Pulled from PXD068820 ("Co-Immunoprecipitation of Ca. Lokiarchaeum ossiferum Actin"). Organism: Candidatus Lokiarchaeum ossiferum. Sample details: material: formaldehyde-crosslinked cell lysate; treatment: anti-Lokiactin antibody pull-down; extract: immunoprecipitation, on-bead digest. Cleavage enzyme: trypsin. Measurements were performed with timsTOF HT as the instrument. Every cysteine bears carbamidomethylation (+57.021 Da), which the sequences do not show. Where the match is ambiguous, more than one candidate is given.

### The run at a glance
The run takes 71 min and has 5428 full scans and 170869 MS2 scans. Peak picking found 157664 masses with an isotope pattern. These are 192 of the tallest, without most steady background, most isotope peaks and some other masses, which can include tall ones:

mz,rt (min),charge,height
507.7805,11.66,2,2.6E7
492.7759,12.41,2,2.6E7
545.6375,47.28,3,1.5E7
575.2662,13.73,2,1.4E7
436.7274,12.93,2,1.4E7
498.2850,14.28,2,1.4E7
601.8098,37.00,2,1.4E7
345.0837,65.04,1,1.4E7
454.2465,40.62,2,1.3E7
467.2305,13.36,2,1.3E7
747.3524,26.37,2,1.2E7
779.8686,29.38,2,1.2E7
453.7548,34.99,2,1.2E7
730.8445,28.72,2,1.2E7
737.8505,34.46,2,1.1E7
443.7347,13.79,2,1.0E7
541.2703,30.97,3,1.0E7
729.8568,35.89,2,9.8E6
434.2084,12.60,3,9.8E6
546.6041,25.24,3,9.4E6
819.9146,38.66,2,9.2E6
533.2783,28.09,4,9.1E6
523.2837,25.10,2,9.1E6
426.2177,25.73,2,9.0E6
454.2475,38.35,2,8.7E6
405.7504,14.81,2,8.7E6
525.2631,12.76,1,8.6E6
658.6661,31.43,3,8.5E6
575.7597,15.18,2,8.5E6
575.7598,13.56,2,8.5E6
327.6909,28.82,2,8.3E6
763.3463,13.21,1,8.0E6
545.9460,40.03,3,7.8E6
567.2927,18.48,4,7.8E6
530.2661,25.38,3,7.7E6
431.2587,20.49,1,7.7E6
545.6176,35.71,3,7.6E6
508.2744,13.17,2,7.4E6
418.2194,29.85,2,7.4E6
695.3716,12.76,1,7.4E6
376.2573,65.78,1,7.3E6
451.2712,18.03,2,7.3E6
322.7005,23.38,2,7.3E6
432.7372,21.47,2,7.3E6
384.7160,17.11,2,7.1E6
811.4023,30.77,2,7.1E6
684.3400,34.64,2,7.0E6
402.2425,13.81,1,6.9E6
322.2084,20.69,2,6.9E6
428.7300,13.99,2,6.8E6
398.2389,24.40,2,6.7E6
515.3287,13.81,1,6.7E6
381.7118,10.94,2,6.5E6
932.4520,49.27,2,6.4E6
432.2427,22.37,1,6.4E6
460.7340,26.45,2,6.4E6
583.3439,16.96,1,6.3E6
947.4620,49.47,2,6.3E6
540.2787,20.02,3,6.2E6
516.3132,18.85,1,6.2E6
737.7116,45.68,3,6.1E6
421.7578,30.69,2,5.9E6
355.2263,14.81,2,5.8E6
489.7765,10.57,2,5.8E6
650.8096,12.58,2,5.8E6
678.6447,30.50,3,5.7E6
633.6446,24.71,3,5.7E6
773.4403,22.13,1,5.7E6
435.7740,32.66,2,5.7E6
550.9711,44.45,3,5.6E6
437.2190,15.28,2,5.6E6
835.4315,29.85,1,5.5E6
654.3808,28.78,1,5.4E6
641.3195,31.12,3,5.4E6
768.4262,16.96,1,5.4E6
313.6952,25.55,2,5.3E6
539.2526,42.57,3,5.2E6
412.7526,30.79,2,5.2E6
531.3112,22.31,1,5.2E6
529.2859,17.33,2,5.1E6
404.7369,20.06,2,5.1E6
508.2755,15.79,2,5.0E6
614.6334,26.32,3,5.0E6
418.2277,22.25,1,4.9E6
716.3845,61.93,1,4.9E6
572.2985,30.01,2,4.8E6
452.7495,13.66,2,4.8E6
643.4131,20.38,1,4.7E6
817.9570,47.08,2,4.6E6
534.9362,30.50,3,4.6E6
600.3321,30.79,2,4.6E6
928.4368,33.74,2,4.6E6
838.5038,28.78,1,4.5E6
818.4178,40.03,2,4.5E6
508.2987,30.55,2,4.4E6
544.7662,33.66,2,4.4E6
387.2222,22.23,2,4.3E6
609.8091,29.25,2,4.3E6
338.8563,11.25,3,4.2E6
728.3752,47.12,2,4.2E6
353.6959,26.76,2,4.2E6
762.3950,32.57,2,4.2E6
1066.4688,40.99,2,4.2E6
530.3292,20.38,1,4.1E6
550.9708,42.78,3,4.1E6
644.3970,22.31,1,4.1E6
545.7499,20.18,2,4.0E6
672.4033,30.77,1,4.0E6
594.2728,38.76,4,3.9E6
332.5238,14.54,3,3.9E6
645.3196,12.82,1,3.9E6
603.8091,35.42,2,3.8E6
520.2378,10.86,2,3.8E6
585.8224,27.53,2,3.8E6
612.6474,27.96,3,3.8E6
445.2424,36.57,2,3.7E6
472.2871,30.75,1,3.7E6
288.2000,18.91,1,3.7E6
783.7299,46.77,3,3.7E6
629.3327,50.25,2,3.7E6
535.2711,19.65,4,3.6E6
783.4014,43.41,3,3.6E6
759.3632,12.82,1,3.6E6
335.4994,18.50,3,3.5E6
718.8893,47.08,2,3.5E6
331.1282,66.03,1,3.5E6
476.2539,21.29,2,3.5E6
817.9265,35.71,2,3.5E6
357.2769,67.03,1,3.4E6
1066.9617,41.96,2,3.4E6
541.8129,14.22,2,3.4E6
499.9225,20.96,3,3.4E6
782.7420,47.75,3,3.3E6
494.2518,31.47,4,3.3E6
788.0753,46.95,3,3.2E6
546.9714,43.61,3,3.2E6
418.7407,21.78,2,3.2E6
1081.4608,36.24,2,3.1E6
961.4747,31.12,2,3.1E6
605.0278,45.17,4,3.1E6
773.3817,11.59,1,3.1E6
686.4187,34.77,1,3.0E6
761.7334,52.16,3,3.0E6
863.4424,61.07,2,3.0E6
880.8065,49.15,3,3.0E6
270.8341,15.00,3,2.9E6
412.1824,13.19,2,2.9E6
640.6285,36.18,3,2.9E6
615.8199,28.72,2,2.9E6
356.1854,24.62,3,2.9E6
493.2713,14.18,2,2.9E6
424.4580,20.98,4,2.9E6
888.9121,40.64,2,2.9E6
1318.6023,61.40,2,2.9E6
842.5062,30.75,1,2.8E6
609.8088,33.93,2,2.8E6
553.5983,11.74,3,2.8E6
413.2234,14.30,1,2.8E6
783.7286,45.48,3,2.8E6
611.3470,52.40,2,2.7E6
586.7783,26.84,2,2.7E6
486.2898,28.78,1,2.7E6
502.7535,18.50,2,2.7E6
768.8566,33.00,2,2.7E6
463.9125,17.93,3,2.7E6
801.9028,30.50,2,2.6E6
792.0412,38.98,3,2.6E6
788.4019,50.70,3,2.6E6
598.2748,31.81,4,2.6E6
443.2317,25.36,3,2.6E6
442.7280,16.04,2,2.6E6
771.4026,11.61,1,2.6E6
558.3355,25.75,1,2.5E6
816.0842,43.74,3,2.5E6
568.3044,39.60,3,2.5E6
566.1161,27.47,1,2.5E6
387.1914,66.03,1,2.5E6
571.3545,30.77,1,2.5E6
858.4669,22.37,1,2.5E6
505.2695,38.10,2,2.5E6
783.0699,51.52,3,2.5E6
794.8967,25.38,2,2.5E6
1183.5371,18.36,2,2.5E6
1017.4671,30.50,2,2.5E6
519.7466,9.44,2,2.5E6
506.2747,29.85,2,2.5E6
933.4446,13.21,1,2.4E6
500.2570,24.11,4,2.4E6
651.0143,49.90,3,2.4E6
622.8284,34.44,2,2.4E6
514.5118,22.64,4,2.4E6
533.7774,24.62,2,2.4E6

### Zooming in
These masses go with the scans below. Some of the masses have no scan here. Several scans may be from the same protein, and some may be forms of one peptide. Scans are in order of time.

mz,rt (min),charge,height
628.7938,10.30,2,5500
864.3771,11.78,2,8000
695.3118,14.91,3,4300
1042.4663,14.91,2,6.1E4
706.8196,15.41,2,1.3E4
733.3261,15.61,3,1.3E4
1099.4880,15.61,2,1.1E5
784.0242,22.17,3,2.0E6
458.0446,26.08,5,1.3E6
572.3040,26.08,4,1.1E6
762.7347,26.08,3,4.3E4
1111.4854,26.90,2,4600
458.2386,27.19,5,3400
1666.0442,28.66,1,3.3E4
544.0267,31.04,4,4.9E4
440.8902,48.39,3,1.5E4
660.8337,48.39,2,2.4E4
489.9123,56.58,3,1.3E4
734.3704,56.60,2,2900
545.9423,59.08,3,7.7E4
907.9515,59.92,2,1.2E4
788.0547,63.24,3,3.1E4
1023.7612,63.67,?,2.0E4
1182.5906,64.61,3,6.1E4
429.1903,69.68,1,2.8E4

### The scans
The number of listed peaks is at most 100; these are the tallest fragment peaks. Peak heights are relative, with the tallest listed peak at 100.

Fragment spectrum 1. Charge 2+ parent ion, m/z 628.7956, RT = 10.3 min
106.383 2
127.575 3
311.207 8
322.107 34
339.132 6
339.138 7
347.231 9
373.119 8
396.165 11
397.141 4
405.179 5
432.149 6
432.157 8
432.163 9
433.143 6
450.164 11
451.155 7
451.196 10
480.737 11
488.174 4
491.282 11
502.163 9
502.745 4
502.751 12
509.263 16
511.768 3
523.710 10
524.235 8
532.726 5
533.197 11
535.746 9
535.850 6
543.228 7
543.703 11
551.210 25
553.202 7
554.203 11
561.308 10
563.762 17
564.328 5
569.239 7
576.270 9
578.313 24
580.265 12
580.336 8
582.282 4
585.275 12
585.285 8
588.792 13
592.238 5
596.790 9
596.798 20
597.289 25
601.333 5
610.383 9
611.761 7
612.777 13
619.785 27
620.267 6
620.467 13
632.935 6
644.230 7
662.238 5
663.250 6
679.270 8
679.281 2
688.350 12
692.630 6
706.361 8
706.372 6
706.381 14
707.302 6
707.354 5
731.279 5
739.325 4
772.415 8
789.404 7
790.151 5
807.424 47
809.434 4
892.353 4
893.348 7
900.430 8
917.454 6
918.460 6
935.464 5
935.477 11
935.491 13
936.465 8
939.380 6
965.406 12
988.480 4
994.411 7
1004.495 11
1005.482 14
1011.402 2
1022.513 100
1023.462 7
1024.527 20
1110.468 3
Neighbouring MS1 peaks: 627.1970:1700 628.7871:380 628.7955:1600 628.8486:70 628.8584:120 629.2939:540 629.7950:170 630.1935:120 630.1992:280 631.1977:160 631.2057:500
Candidate: SM(+15.99)SQTQSGSTVK, very high
From: Protease 1 (P15636, Achromobacter lyticus), a common contaminant
Ion assignments: {"y3": 347.231, "y5": 491.282, "y6": 578.313, "y7": 706.372, "y8": 807.424, "y9": 935.477, "y10": 1022.513, "y11^2+": 585.275, "b3": 322.107, "b4": 450.164, "b5": 551.210, "b6": 679.270, "b10": 1011.402, "b11": 1110.468, "y8-H2O": 789.404, "y10-H2O": 1004.495, "y10-NH3": 1005.482, "y10-H2O^2+": 502.751, "y11-H2O^2+": 576.270, "b4-H2O": 432.157, "b5-H2O": 533.197, "b6-NH3": 662.238, "b9-H2O": 892.353, "parent-CH4SO^2+": 596.790, "parent-H2O^2+": 619.785}

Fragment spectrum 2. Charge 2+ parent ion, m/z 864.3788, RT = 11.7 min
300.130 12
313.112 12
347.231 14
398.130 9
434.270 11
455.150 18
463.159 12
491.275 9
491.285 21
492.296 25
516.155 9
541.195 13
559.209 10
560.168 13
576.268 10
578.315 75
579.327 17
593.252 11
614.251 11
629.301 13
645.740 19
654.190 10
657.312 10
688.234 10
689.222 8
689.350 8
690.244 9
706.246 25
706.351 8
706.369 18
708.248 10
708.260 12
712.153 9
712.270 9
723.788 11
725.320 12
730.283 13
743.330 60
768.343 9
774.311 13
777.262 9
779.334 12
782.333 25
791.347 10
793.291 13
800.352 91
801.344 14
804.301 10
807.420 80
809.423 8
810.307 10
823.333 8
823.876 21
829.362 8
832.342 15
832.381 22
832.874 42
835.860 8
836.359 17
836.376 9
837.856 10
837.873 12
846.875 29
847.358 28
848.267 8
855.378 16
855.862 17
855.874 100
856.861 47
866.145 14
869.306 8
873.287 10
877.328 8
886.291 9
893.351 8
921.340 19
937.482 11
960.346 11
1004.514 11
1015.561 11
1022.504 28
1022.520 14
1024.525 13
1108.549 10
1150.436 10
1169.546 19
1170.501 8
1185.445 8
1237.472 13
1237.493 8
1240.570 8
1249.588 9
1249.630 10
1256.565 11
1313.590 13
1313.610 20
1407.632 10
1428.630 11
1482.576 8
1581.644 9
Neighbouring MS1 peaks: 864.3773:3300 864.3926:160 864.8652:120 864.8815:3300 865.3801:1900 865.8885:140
Compared with scan 1, this peptide measures about 471.17 Da heavier. The peaks in common include that scan's y3, y5, y6, y7, y8 and y10. Shifted by that mass: scan 1's b3 to 793.291 (b9 here), b4 to 921.340 (b10 here), b6 to 1150.436 (b12 here), b10 to 1482.576 (b16 here), b11 to 1581.644 (b17 here).
Candidate: GANGDGSM(+15.99)SQTQSGSTVK, very high
From: Protease 1 (P15636, Achromobacter lyticus), a common contaminant
Ion assignments: {"y3": 347.231, "y5": 491.285, "y6": 578.315, "y7": 706.369, "y8": 807.420, "y10": 1022.504, "y11": 1169.546, "y12": 1256.565, "y13": 1313.610, "y13^2+": 657.312, "y14": 1428.630, "y15^2+": 743.330, "y16^2+": 800.352, "y17^2+": 835.860, "b4": 300.130, "b7": 559.209, "b8": 706.246, "b9": 793.291, "b10": 921.340, "b12": 1150.436, "b13": 1237.472, "b16": 1482.576, "b17": 1581.644, "y7-NH3": 689.350, "y10-H2O": 1004.514, "y11-H2O^2+": 576.268, "y16-H2O^2+": 791.347, "b5-NH3": 398.130, "b6-NH3": 455.150, "b7-H2O": 541.195, "b8-H2O": 688.234, "b8-NH3": 689.222, "parent-CH4SO^2+": 832.381, "parent-H2O^2+": 855.378, "parent-NH3^2+": 855.862}

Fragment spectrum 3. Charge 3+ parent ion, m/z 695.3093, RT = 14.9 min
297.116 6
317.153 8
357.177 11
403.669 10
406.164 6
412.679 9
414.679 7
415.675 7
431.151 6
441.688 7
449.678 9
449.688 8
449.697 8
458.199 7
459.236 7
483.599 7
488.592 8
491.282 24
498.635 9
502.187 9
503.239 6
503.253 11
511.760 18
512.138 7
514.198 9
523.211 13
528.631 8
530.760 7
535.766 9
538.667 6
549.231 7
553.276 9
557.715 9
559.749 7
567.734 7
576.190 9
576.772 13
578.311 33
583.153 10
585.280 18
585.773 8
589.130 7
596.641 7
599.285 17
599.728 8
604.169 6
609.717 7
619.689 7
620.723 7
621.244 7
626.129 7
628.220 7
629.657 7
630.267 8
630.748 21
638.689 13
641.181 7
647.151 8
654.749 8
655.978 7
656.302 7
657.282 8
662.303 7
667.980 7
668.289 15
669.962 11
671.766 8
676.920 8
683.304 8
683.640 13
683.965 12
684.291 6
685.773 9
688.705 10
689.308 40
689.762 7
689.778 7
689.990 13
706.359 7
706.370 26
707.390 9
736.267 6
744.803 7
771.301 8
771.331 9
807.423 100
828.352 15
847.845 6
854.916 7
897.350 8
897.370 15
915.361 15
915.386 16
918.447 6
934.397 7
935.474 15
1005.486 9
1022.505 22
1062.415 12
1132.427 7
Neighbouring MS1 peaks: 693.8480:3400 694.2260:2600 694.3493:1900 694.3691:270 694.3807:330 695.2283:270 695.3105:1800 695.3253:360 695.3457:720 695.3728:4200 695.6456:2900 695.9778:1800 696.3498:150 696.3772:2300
Relative to scan 2, the neutral mass is about 356.16 Da heavier. The peaks in common include scan 2's y5, y6, y7, y8 and y10. Shifted by that mass: that scan's b4 to 656.302 (b8 here), b7 to 915.386 (b11 here), b8 to 1062.415 (b12 here).
Candidate: TPASGANGDGSM(+15.99)SQTQSGSTVK, very high
From: Protease 1 (P15636, Achromobacter lyticus), a common contaminant
Ion assignments: {"y5": 491.282, "y6": 578.311, "y7": 706.370, "y8": 807.423, "y9": 935.474, "y10": 1022.505, "y10^2+": 511.760, "y11^2+": 585.280, "b4": 357.177, "b7": 599.285, "b8": 656.302, "b9": 771.331, "b10": 828.352, "b11": 915.386, "b12": 1062.415, "y9-NH3": 918.447, "y9-H2O^2+": 459.236, "y10-NH3": 1005.486, "y10-NH3^2+": 503.253, "y11-CH4SO^2+": 553.276, "y11-NH3^2+": 576.772, "y20-H2O^2+": 934.397, "b11-H2O": 897.370, "b13-NH3": 1132.427, "parent-H2O^3+": 689.308}

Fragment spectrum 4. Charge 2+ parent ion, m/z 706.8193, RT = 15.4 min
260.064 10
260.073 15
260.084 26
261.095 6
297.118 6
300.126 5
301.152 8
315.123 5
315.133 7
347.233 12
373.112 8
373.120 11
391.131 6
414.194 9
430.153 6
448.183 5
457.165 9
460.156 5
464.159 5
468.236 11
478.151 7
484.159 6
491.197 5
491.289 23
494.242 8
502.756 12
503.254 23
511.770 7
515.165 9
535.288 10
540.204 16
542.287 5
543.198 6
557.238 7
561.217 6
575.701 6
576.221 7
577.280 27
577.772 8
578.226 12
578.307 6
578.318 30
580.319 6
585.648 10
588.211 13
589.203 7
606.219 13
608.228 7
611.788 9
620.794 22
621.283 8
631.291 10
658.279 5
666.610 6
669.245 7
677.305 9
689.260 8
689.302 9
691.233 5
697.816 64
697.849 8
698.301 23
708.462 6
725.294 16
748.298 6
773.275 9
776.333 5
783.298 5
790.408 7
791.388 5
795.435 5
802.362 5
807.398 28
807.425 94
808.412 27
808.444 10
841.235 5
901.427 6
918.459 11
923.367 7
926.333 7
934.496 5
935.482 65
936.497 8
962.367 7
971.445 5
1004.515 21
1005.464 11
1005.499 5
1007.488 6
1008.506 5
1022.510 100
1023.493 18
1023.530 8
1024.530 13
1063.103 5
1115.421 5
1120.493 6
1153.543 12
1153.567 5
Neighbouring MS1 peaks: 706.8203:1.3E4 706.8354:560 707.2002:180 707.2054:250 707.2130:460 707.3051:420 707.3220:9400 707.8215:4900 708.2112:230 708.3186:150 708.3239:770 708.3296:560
Compared with scan 1, this peptide measures about 156.05 Da heavier. The peaks in common include that scan's y3, y5, y6, y8, y9 and y10. Moved by the same mass: that scan's b3 to 478.151 (b5 here), b4 to 606.219 (b6 here).
Candidate: DGSMSQTQSGSTVK, very high
From: Protease 1 (P15636, Achromobacter lyticus), a common contaminant
Ion assignments: {"y3": 347.233, "y5": 491.289, "y6": 578.318, "y8": 807.425, "y9": 935.482, "y9^2+": 468.236, "y10": 1022.510, "y11": 1153.543, "y11^2+": 577.280, "y12^2+": 620.794, "b3": 260.084, "b4": 391.131, "b5": 478.151, "b6": 606.219, "y8-NH3": 790.408, "y9-NH3": 918.459, "y10-H2O": 1004.515, "y10-NH3": 1005.499, "y10-H2O^2+": 502.756, "y10-NH3^2+": 503.254, "y12-H2O^2+": 611.788, "b4-H2O": 373.120, "b5-H2O": 460.156, "b6-H2O": 588.211, "b6-NH3": 589.203, "b7-H2O": 689.260, "b10-NH3": 962.367, "a6": 578.226, "parent-H2O^2+": 697.816, "parent-NH3^2+": 698.301, "int MSQT": 448.183}

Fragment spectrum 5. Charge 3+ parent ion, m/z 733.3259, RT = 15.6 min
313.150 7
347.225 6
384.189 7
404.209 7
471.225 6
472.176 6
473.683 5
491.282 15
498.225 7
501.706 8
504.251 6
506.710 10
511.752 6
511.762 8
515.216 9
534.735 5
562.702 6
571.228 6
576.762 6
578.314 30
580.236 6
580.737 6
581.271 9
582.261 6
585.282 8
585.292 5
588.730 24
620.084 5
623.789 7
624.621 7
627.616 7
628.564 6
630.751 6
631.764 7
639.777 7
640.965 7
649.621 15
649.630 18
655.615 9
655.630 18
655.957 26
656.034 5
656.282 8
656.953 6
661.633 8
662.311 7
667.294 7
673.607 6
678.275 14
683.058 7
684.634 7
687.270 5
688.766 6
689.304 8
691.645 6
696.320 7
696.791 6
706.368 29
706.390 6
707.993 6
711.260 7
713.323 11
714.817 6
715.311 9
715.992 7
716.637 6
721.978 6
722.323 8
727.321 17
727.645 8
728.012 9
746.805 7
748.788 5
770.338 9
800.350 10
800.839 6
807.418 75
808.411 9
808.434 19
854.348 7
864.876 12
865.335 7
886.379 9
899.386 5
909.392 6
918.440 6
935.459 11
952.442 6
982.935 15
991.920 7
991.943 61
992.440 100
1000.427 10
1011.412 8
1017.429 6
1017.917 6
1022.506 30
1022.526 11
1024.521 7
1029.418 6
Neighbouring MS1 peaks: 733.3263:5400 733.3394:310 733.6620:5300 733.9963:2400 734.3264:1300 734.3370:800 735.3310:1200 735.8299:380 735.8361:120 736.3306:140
Against scan 3, this peptide measures about 114.05 Da heavier. The peaks in common include that scan's y5, y6, y7, y8, y10, y10^2+ and y11^2+. Moved by the same mass: scan 3's b4 to 471.225 (b5 here), b7 to 713.323 (b8 here), b8 to 770.338 (b9 here), b11 to 1029.418 (b12 here).
Candidate: NTPASGANGDGSM(+15.99)SQTQSGSTVK, very high
From: Protease 1 (P15636, Achromobacter lyticus), a common contaminant
Ion assignments: {"y3": 347.225, "y5": 491.282, "y6": 578.314, "y7": 706.368, "y8": 807.418, "y8^2+": 404.209, "y10": 1022.506, "y10^2+": 511.762, "y11^2+": 585.282, "y14^2+": 714.817, "y16^2+": 800.350, "y21^2+": 991.943, "y21^3+": 661.633, "b3": 313.150, "b4": 384.189, "b5": 471.225, "b8": 713.323, "b9": 770.338, "b12": 1029.418, "y9-NH3": 918.440, "y11-NH3^2+": 576.762, "y19-NH3^2+": 899.386, "y21-H2O^2+": 982.935, "b7-H2O": 581.271, "b7-NH3": 582.261, "b12-H2O": 1011.412, "parent-H2O^3+": 727.321, "parent-NH3^3+": 727.645, "y21^2+ isotope": 992.440}

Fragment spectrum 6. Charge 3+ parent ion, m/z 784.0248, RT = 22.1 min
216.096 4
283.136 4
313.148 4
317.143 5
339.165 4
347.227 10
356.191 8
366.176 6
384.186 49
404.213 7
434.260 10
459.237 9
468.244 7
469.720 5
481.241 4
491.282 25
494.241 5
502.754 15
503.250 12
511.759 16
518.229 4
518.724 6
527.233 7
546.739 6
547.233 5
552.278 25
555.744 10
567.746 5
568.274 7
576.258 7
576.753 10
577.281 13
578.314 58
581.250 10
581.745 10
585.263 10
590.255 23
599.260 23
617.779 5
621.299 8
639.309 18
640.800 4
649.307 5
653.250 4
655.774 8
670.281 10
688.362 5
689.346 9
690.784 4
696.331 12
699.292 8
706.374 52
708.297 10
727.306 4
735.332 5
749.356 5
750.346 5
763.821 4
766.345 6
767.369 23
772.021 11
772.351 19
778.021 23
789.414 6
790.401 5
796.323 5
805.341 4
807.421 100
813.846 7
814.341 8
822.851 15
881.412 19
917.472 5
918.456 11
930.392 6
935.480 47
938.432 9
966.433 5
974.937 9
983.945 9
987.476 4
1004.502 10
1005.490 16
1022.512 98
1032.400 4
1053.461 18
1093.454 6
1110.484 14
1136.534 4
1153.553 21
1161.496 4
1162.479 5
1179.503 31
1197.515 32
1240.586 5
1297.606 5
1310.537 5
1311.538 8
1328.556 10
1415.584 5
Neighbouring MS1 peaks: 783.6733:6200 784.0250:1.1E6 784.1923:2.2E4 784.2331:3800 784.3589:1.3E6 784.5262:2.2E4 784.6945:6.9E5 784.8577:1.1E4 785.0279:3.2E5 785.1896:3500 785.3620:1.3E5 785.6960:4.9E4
Against scan 4, this peptide measures about 937.43 Da heavier. The peaks in common include scan 4's y5, y6, y8, y9, y9^2+, y10, y11 and y11^2+. Shifted by that mass: scan 4's b3 to 1197.515 (b14 here), b4 to 1328.556 (b15 here), b5 to 1415.584 (b16 here).
Candidate: APNTPASGANGDGSMSQTQSGSTVK, very high
From: Protease 1 (P15636, Achromobacter lyticus), a common contaminant
Ion assignments: {"y3": 347.227, "y4": 434.260, "y5": 491.282, "y6": 578.314, "y7": 706.374, "y8": 807.421, "y8^2+": 404.213, "y9": 935.480, "y9^2+": 468.244, "y10": 1022.512, "y10^2+": 511.759, "y11": 1153.553, "y11^2+": 577.281, "y12": 1240.586, "y13": 1297.606, "y13^2+": 649.307, "y15^2+": 735.332, "y21^2+": 983.945, "b4": 384.186, "b5": 481.241, "b6": 552.278, "b7": 639.309, "b8": 696.331, "b9": 767.369, "b10": 881.412, "b11": 938.432, "b12": 1053.461, "b13": 1110.484, "b14": 1197.515, "b15": 1328.556, "b16": 1415.584, "y7-H2O": 688.362, "y7-NH3": 689.346, "y8-H2O": 789.414, "y8-NH3": 790.401, "y9-H2O": 917.472, "y9-NH3": 918.456, "y9-H2O^2+": 459.237, "y10-H2O": 1004.502, "y10-NH3": 1005.490, "y10-H2O^2+": 502.754, "y10-NH3^2+": 503.250, "y11-NH3": 1136.534, "y11-H2O^2+": 568.274, "y13-NH3^2+": 640.800, "y21-H2O^2+": 974.937, "b4-H2O": 366.176, "b7-H2O": 621.299, "b9-H2O": 749.356, "b9-NH3": 750.346, "b13-NH3": 1093.454, "b14-H2O": 1179.503, "b15-H2O": 1310.537, "b15-NH3": 1311.538, "a4": 356.191, "parent-H2O^3+": 778.021, "int NT": 216.096, "int SQT": 317.143}

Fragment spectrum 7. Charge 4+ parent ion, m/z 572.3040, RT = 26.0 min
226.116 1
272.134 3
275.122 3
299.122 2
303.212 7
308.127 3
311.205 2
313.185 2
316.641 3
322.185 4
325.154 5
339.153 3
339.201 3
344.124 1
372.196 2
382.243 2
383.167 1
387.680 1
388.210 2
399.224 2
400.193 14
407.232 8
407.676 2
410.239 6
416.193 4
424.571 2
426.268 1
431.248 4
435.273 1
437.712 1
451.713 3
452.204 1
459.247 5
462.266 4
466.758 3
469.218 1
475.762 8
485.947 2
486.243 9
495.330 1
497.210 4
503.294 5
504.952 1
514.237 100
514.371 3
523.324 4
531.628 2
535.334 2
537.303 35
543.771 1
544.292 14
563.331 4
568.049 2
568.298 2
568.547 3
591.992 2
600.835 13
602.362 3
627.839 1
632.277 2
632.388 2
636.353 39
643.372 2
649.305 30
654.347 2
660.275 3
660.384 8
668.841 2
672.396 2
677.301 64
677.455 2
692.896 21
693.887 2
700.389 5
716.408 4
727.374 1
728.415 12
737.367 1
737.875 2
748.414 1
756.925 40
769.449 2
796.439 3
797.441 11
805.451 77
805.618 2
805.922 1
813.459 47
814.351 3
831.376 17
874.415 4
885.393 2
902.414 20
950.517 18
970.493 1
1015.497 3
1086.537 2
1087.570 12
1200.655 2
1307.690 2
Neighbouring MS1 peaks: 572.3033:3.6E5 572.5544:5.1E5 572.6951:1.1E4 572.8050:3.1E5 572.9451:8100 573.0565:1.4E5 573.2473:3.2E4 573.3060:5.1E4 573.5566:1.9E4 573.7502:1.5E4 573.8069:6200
Candidate: RDQNYPGAIAIHHPNVAEKR, very high
From: Protease 1 (P15636, Achromobacter lyticus), a common contaminant
Ion assignments: {"y2": 303.212, "y4": 503.294, "y5": 602.362, "y6": 716.408, "y7": 813.459, "y7^2+": 407.232, "y8": 950.517, "y8^2+": 475.762, "y9": 1087.570, "y9^2+": 544.292, "y10": 1200.655, "y10^2+": 600.835, "y11^2+": 636.353, "y11^3+": 424.571, "y12^2+": 692.896, "y12^3+": 462.266, "y13^2+": 728.415, "y13^3+": 485.947, "y14^2+": 756.925, "y14^3+": 504.952, "y15^2+": 805.451, "y15^3+": 537.303, "b2": 272.134, "b3": 400.193, "b4": 514.237, "b5": 677.301, "b5^2+": 339.153, "b6^2+": 387.680, "b7": 831.376, "b7^2+": 416.193, "b8": 902.414, "b8^2+": 451.713, "b9": 1015.497, "b10": 1086.537, "b10^2+": 543.771, "b12^2+": 668.841, "b13^2+": 737.367, "y7-NH3": 796.439, "y8-H2O^2+": 466.758, "y11-NH3^2+": 627.839, "y14-NH3^2+": 748.414, "b3-NH3": 383.167, "b4-NH3": 497.210, "b5-NH3": 660.275, "b7-NH3": 814.351, "b7-NH3^2+": 407.676, "b8-NH3": 885.393, "a3": 372.196, "a4": 486.243, "a5": 649.305, "a8": 874.415, "parent-NH3^4+": 568.049, "int GAIA": 313.185, "int PGAI": 339.201, "int IHH": 388.210, "int PGAIA": 410.239, "int IAIH": 435.273, "int AIHH": 459.247, "int PGAIAI": 523.324, "parent-NH3^4+ isotope": 568.298, "parent-NH3^4+ 2nd isotope": 568.547, "b13^2+ isotope": 737.875}

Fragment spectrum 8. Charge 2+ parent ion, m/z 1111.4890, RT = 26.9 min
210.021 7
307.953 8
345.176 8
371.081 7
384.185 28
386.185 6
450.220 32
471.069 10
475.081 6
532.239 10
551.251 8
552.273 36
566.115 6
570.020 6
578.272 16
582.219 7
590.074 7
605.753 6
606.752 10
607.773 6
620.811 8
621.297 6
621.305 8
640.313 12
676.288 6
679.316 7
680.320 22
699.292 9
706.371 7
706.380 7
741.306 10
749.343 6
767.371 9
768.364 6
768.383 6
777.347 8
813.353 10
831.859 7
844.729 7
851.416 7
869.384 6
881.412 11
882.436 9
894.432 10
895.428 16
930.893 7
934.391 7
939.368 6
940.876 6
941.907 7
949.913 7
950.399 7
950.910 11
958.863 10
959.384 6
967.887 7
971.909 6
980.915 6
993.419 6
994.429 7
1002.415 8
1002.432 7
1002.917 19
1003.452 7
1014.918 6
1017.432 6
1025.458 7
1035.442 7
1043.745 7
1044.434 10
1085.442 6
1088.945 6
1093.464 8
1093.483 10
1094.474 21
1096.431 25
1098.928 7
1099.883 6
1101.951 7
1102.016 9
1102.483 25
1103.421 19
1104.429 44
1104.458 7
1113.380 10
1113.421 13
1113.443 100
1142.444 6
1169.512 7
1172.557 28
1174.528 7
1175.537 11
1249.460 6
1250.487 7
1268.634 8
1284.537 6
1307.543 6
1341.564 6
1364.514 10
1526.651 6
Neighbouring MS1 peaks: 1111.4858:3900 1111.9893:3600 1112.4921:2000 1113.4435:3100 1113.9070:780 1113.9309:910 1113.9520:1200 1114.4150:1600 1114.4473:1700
Compared with scan 6, this peptide measures about 128.09 Da lighter. Recurring here: scan 6's b4, b6, b9 and b10. Moved by the same mass: scan 6's y6 to 450.220 (y5 here), y7 to 578.272 (y6 here), y8 to 679.316 (y7 here), y10 to 894.432 (y9 here), y11 to 1025.458 (y10 here).
Candidate: APNTPASGANGDGSMSQTQSGSTV, very high
From: Protease 1 (P15636, Achromobacter lyticus), a common contaminant
Ion assignments: {"y5": 450.220, "y6": 578.272, "y7": 679.316, "y9": 894.432, "y10": 1025.458, "y12": 1169.512, "y13": 1284.537, "y14": 1341.564, "y16": 1526.651, "b4": 384.185, "b6": 552.273, "b9": 767.371, "b10": 881.412, "y4-H2O": 345.176, "y11-H2O": 1094.474, "b7-H2O": 621.297, "b12-H2O": 1035.442, "b13-NH3": 1093.464, "parent-H2O^2+": 1102.483}

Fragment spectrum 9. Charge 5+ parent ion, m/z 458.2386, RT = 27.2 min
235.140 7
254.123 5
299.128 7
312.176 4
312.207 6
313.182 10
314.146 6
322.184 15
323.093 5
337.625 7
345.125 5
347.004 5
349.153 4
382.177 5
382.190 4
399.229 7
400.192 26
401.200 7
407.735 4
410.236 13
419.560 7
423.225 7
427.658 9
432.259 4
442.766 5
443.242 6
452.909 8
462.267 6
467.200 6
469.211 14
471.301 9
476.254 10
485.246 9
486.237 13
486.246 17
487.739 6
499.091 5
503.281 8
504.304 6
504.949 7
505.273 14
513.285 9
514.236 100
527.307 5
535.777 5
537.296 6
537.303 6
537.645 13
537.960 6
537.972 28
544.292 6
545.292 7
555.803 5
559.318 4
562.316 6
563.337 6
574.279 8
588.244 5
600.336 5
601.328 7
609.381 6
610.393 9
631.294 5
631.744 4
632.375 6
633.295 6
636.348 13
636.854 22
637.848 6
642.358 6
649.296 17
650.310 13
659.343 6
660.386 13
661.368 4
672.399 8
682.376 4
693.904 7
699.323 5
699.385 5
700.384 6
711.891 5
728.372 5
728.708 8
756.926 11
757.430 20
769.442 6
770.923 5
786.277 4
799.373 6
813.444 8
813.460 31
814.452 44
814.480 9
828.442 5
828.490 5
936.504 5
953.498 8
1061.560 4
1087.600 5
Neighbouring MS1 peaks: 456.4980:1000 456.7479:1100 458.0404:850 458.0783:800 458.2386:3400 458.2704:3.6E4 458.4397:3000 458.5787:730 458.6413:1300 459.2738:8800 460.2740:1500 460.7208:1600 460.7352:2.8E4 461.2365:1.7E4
Candidate: RDQNYPGAIAIHHPN(+0.98)VAEKR, low
From: Protease 1 (P15636, Achromobacter lyticus), a common contaminant, if the peptide is right
Ion assignments: {"y3": 432.259, "y7": 814.452, "y8^2+": 476.254, "y10^2+": 601.328, "y11^2+": 636.854, "y14^2+": 757.430, "y14^3+": 505.273, "b3": 400.192, "b4": 514.236, "y6-H2O": 699.385, "y9-H2O^2+": 535.777, "b2-H2O": 254.123, "b3-H2O": 382.190, "b13-H2O^2+": 728.372, "a4": 486.246}

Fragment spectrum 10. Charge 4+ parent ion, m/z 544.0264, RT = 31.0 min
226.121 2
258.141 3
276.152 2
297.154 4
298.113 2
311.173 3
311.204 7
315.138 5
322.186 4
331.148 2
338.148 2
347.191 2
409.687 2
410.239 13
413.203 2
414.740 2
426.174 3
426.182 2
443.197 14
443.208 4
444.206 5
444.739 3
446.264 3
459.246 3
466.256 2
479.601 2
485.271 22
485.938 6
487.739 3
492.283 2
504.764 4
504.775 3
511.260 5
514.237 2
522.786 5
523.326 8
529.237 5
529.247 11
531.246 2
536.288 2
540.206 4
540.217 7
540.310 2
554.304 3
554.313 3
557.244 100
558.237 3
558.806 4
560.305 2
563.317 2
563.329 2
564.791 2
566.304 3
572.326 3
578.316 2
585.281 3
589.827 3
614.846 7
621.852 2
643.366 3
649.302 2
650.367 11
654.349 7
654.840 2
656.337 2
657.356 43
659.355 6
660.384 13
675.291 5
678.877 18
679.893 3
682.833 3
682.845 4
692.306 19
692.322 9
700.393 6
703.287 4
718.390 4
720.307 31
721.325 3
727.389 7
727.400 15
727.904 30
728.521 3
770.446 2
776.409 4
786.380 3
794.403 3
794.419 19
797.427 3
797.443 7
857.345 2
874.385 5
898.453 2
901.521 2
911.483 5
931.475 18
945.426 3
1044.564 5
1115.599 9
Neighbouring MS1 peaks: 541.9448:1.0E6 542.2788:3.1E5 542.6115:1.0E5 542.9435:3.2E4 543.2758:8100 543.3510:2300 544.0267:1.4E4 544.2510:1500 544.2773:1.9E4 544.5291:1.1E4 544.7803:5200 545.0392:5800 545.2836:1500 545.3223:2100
Candidate: (+43.01)-RDQNYPGAIAIHHPNVAEK, high
From: Protease 1 (P15636, Achromobacter lyticus), a common contaminant
Ion assignments: {"y2": 276.152, "y3": 347.191, "y4": 446.264, "y5": 560.305, "y6": 657.356, "y7": 794.419, "y8": 931.475, "y9": 1044.564, "y9^2+": 522.786, "y10": 1115.599, "y11^2+": 614.846, "y11^3+": 410.239, "y12^2+": 650.367, "y13^2+": 678.877, "y14^2+": 727.400, "y14^3+": 485.271, "b2": 315.138, "b3": 443.197, "b4": 557.244, "b5": 720.307, "b7": 874.385, "b8": 945.426, "y2-H2O": 258.141, "y7-H2O": 776.409, "y14-H2O^2+": 718.390, "b2-NH3": 298.113, "b3-NH3": 426.174, "b4-NH3": 540.217, "b5-NH3": 703.287, "b7-NH3": 857.345, "a4": 529.247, "int PGA": 226.121, "int PNV": 311.173, "int AIH": 322.186, "int AIHH": 459.246, "int PGAIAI": 523.326}

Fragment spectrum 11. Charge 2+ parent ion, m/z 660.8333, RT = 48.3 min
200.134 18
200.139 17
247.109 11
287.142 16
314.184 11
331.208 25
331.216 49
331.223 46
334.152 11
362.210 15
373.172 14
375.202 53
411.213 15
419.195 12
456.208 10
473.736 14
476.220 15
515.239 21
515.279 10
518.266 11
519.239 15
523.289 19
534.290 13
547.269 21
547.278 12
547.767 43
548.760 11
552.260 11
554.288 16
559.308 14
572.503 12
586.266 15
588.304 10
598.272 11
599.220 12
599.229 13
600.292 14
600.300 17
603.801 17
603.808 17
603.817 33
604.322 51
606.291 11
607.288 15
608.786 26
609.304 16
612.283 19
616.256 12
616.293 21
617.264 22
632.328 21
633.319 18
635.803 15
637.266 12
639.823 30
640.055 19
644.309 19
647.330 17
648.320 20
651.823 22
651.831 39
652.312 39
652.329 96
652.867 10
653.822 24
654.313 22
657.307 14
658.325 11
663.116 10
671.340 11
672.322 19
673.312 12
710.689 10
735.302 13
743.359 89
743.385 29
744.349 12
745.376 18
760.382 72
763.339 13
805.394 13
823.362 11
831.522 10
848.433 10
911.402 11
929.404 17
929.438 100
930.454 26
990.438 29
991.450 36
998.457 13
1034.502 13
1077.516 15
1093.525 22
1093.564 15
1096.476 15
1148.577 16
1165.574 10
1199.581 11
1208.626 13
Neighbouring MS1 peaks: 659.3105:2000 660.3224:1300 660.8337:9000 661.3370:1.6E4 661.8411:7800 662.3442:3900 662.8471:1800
Candidate: NLFWAGWDRR, very high
From: Protease 1 (P15636, Achromobacter lyticus), a common contaminant
Ion assignments: {"y2": 331.223, "y6": 760.382, "y7^2+": 473.736, "y8": 1093.525, "y8^2+": 547.269, "y9^2+": 603.808, "b3": 375.202, "b5": 632.328, "b8": 990.438, "y6-NH3": 743.359, "y7-NH3": 929.438, "b6-H2O": 671.340, "b6-NH3": 672.322, "a2": 200.139, "a5": 604.322, "parent-H2O^2+": 651.831, "parent-NH3^2+": 652.312, "int GWDR": 515.239, "b8 isotope": 991.450}

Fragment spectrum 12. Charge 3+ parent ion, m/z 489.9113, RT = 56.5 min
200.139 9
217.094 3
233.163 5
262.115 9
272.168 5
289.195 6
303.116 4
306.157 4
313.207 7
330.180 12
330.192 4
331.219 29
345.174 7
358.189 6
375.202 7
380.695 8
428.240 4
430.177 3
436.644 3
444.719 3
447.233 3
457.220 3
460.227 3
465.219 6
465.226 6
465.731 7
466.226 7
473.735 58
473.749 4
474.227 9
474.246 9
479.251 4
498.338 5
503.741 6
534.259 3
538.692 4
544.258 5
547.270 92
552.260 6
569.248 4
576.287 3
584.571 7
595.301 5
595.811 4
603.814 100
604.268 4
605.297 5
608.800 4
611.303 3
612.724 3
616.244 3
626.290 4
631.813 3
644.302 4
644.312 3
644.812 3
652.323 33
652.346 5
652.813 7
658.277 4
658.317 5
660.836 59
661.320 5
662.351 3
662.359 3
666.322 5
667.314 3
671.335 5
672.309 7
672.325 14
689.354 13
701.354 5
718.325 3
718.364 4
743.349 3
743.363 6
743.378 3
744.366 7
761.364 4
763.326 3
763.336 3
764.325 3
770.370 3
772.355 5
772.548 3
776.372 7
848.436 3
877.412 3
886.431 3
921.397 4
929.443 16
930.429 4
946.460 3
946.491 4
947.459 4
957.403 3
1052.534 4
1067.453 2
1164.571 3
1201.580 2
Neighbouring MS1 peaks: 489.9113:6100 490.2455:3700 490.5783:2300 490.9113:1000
Compared with scan 11, the neutral mass is about 147.06 Da heavier. Shared peaks include scan 11's y2, y7^2+, y8^2+ and y9^2+.
Candidate: FNLFWAGWDRR, very high
From: Protease 1 (P15636, Achromobacter lyticus), a common contaminant
Ion assignments: {"y2": 331.219, "y5": 689.354, "y5^2+": 345.174, "y6^2+": 380.695, "y7": 946.460, "y7^2+": 473.735, "y8^2+": 547.270, "y9^2+": 603.814, "y10^2+": 660.836, "b2": 262.115, "b3": 375.202, "y2-H2O": 313.207, "y3-H2O": 428.240, "y5-H2O": 671.335, "y5-NH3": 672.325, "y6-NH3": 743.363, "y7-NH3": 929.443, "y7-NH3^2+": 465.226, "y9-NH3^2+": 595.301, "y10-NH3^2+": 652.323, "y7-NH3^2+ isotope": 465.731}

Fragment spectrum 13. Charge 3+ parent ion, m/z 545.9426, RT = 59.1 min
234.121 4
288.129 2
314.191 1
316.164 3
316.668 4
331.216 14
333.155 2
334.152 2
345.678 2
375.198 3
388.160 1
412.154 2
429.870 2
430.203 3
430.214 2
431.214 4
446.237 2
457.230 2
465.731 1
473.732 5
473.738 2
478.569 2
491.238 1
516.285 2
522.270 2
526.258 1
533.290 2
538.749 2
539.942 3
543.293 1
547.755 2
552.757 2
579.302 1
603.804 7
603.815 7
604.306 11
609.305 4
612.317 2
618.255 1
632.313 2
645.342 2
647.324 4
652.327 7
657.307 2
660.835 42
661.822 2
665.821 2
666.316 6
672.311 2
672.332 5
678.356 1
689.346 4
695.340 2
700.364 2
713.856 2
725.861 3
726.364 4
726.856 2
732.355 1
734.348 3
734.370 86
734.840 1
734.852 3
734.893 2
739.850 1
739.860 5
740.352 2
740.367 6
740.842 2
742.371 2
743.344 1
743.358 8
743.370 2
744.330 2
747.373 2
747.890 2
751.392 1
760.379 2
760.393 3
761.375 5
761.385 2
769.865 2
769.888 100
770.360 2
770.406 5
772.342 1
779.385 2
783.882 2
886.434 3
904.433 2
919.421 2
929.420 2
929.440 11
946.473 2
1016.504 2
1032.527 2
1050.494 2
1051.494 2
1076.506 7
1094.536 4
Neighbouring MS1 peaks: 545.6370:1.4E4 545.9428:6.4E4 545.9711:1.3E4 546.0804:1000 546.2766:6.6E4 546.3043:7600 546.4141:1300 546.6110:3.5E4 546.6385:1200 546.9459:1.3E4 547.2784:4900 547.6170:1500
Relative to scan 12, this peptide measures about 168.09 Da heavier. Recurring here: scan 12's y2, y5, y7, y7^2+, y9^2+ and y10^2+. Shifted by that mass: that scan's b2 to 430.203 (b4 here), b3 to 543.293 (b5 here).
Candidate: PAFNLFWAGWDRR, very high
From: Protease 1 (P15636, Achromobacter lyticus), a common contaminant
Ion assignments: {"y2": 331.216, "y4^2+": 316.668, "y5": 689.346, "y6": 760.379, "y7": 946.473, "y7^2+": 473.738, "y9^2+": 603.815, "y10^2+": 660.835, "y11^2+": 734.370, "y12^2+": 769.888, "b3": 316.164, "b4": 430.203, "b5": 543.293, "y2-NH3": 314.191, "y5-NH3": 672.311, "y6-H2O": 742.371, "y6-NH3": 743.358, "y7-NH3": 929.440, "y8-NH3": 1076.506, "y8-NH3^2+": 538.749, "y10-NH3^2+": 652.327, "y11-NH3^2+": 725.861, "y12-NH3^2+": 761.375, "b5-NH3": 526.258, "parent-H2O^3+": 539.942, "int AFN": 333.155, "int FNLF": 522.270, "y11-NH3^2+ isotope": 726.364}

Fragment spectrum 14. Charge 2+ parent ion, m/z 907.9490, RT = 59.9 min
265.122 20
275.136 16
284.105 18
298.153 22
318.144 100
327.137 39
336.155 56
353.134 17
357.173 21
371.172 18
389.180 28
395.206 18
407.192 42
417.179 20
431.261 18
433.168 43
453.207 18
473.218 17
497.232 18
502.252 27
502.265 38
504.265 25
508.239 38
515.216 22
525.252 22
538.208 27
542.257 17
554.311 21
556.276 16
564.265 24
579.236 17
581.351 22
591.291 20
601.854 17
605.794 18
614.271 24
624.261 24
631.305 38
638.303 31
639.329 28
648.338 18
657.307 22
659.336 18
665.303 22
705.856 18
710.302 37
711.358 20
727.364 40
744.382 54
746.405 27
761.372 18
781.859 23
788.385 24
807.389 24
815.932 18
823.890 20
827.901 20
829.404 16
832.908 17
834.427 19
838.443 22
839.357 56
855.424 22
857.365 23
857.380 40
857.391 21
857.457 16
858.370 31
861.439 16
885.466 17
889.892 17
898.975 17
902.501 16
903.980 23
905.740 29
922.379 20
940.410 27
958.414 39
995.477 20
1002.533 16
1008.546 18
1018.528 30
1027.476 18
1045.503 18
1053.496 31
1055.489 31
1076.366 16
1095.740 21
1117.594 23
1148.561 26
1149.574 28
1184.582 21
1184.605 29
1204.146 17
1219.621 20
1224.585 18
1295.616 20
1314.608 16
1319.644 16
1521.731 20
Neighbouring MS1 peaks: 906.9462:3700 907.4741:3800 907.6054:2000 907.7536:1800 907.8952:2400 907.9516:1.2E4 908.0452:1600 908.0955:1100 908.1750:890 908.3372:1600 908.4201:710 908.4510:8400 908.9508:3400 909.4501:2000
Candidate: ATYATSDFTLLELNNAA, very high
From: Protease 1 (P15636, Achromobacter lyticus), a common contaminant
Ion assignments: {"y3": 275.136, "y4": 389.180, "y5": 502.265, "y6": 631.305, "y7": 744.382, "b3": 336.155, "b4": 407.192, "b5": 508.239, "b7": 710.302, "b8": 857.365, "b9": 958.414, "b11": 1184.582, "y6-NH3": 614.271, "y7-NH3": 727.364, "b3-H2O": 318.144, "b8-H2O": 839.357, "b9-H2O": 940.410, "b10-H2O": 1053.496, "b12-H2O": 1295.616}

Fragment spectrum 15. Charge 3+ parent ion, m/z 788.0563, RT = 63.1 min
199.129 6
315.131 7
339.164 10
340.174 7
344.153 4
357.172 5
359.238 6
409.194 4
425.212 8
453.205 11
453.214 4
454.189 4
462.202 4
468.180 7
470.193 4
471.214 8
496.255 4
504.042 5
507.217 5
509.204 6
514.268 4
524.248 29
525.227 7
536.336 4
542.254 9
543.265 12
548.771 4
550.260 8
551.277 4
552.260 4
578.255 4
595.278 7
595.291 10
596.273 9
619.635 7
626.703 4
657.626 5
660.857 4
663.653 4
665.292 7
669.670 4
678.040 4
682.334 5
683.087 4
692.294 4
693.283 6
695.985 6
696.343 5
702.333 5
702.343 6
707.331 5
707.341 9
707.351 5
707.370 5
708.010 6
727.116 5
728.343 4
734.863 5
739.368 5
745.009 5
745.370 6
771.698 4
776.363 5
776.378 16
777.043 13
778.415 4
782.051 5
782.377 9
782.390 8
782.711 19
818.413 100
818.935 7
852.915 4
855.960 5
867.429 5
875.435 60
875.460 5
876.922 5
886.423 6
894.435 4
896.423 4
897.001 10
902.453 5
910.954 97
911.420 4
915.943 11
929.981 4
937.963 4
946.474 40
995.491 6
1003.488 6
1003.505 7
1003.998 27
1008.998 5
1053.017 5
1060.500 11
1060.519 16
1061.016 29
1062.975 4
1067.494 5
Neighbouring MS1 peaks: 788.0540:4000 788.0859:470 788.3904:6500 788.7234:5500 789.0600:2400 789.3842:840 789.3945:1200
Candidate: ELNNAANPAFNLFWAGWDRR, high
From: Protease 1 (P15636, Achromobacter lyticus), a common contaminant
Ion assignments: {"y7": 946.474, "y13^2+": 818.413, "y14^2+": 875.435, "y15^2+": 910.954, "y17^2+": 1003.488, "y18^2+": 1060.519, "y18^3+": 707.341, "b3": 357.172, "b4": 471.214, "b5": 542.254, "y9-NH3^2+": 595.291, "y15-NH3^2+": 902.453, "y16-NH3^2+": 937.963, "b3-H2O": 339.164, "b4-H2O": 453.205, "b4-NH3": 454.189, "b5-H2O": 524.248, "b5-NH3": 525.227, "b6-H2O": 595.278, "b6-NH3": 596.273, "parent-H2O^3+": 782.051, "parent-NH3^3+": 782.377, "parent-H2O^3+ isotope": 782.390, "parent-NH3^3+ isotope": 782.711, "y18^2+ isotope": 1061.016}

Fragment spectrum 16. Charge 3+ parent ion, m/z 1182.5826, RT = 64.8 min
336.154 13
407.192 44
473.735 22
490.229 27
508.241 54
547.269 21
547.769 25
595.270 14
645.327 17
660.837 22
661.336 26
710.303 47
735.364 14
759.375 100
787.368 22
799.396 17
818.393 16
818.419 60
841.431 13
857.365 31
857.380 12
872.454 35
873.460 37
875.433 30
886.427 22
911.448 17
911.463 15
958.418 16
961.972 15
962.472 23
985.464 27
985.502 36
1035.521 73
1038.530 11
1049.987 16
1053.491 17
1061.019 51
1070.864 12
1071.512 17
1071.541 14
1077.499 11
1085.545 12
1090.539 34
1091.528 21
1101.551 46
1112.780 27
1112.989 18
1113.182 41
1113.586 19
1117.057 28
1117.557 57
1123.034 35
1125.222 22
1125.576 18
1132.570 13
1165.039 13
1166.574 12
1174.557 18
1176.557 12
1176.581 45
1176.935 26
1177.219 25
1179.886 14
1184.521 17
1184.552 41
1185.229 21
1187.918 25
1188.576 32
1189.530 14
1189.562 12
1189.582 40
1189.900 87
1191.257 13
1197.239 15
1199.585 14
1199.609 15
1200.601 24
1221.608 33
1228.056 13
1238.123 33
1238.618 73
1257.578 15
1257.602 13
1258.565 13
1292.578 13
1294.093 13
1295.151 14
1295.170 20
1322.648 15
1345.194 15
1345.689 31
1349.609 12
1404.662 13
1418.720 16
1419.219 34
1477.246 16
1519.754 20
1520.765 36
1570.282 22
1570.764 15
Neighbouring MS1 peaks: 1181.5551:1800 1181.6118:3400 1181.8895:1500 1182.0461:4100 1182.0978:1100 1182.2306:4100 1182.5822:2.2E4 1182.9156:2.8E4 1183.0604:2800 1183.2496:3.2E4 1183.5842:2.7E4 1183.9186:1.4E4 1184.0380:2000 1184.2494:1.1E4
Compared with scan 14, this peptide measures about 1730.84 Da heavier. The peaks in common include scan 14's b3, b4, b5, b7, b8 and b9.
Candidate: ATYATSDFTLLELNNAANPAFNLFWAGWDRR, high
From: Protease 1 (P15636, Achromobacter lyticus), a common contaminant
Ion assignments: {"y7^2+": 473.735, "y8^2+": 547.269, "y10^2+": 660.837, "y13^2+": 818.419, "y14^2+": 875.433, "y19^2+": 1117.057, "y21^2+": 1238.123, "y23^2+": 1345.194, "y24^2+": 1418.720, "y26^2+": 1519.754, "y27^2+": 1570.282, "y28^3+": 1070.864, "y29^3+": 1125.222, "b3": 336.154, "b4": 407.192, "b5": 508.241, "b6": 595.270, "b7": 710.303, "b8": 857.365, "b9": 958.418, "b10": 1071.512, "y9-NH3": 1189.582, "y12-H2O": 1520.765, "b5-H2O": 490.229, "b10-H2O": 1053.491, "b11-H2O": 1166.574, "parent-H2O^3+": 1176.581, "y8^2+ isotope": 547.769, "y10^2+ isotope": 661.336, "y19^2+ isotope": 1117.557, "y21^2+ isotope": 1238.618, "y23^2+ isotope": 1345.689, "y24^2+ isotope": 1419.219}

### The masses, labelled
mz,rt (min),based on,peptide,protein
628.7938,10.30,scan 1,SM(+15.99)SQTQSGSTVK,"Protease 1 (P15636) of Achromobacter lyticus, a contaminant"
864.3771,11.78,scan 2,GANGDGSM(+15.99)SQTQSGSTVK,"Protease 1 (P15636) of Achromobacter lyticus, a contaminant"
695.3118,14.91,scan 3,TPASGANGDGSM(+15.99)SQTQSGSTVK,"Protease 1 (P15636) of Achromobacter lyticus, a contaminant"
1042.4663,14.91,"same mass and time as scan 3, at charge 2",TPASGANGDGSM(+15.99)SQTQSGSTVK,"Protease 1 (P15636) of Achromobacter lyticus, a contaminant"
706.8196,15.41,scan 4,DGSMSQTQSGSTVK,"Protease 1 (P15636) of Achromobacter lyticus, a contaminant"
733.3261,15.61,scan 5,NTPASGANGDGSM(+15.99)SQTQSGSTVK,"Protease 1 (P15636) of Achromobacter lyticus, a contaminant"
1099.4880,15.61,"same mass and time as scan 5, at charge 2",NTPASGANGDGSM(+15.99)SQTQSGSTVK,"Protease 1 (P15636) of Achromobacter lyticus, a contaminant"
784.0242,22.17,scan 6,APNTPASGANGDGSMSQTQSGSTVK,"Protease 1 (P15636) of Achromobacter lyticus, a contaminant"
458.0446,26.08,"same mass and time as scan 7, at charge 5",RDQNYPGAIAIHHPNVAEKR,"Protease 1 (P15636) of Achromobacter lyticus, a contaminant"
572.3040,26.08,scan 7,RDQNYPGAIAIHHPNVAEKR,"Protease 1 (P15636) of Achromobacter lyticus, a contaminant"
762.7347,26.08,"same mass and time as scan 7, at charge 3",RDQNYPGAIAIHHPNVAEKR,"Protease 1 (P15636) of Achromobacter lyticus, a contaminant"
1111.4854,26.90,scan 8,APNTPASGANGDGSMSQTQSGSTV,"Protease 1 (P15636) of Achromobacter lyticus, a contaminant"
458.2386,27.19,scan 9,RDQNYPGAIAIHHPN(+0.98)VAEKR (only a guess),"Protease 1 (P15636) of Achromobacter lyticus, a contaminant, if the peptide is right"
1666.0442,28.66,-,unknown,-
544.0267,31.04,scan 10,(+43.01)-RDQNYPGAIAIHHPNVAEK,"Protease 1 (P15636) of Achromobacter lyticus, a contaminant"
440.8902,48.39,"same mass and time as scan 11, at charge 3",NLFWAGWDRR,"Protease 1 (P15636) of Achromobacter lyticus, a contaminant"
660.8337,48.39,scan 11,NLFWAGWDRR,"Protease 1 (P15636) of Achromobacter lyticus, a contaminant"
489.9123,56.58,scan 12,FNLFWAGWDRR,"Protease 1 (P15636) of Achromobacter lyticus, a contaminant"
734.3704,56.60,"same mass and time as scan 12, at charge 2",FNLFWAGWDRR,"Protease 1 (P15636) of Achromobacter lyticus, a contaminant"
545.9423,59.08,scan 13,PAFNLFWAGWDRR,"Protease 1 (P15636) of Achromobacter lyticus, a contaminant"
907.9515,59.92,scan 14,ATYATSDFTLLELNNAA,"Protease 1 (P15636) of Achromobacter lyticus, a contaminant"
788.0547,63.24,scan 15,ELNNAANPAFNLFWAGWDRR,"Protease 1 (P15636) of Achromobacter lyticus, a contaminant"
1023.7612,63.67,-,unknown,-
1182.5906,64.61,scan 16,ATYATSDFTLLELNNAANPAFNLFWAGWDRR,"Protease 1 (P15636) of Achromobacter lyticus, a contaminant"
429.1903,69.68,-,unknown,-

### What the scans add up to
- Scans 1, 2, 3, 4, 5, 6, 7, 8, 10, 11, 12, 13, 14, 15 and 16: 15 peptides of Protease 1 (P15636, Achromobacter lyticus), a common contaminant. These scans cover residues 287-361 of its 653 residues. Scan 9 may belong here too.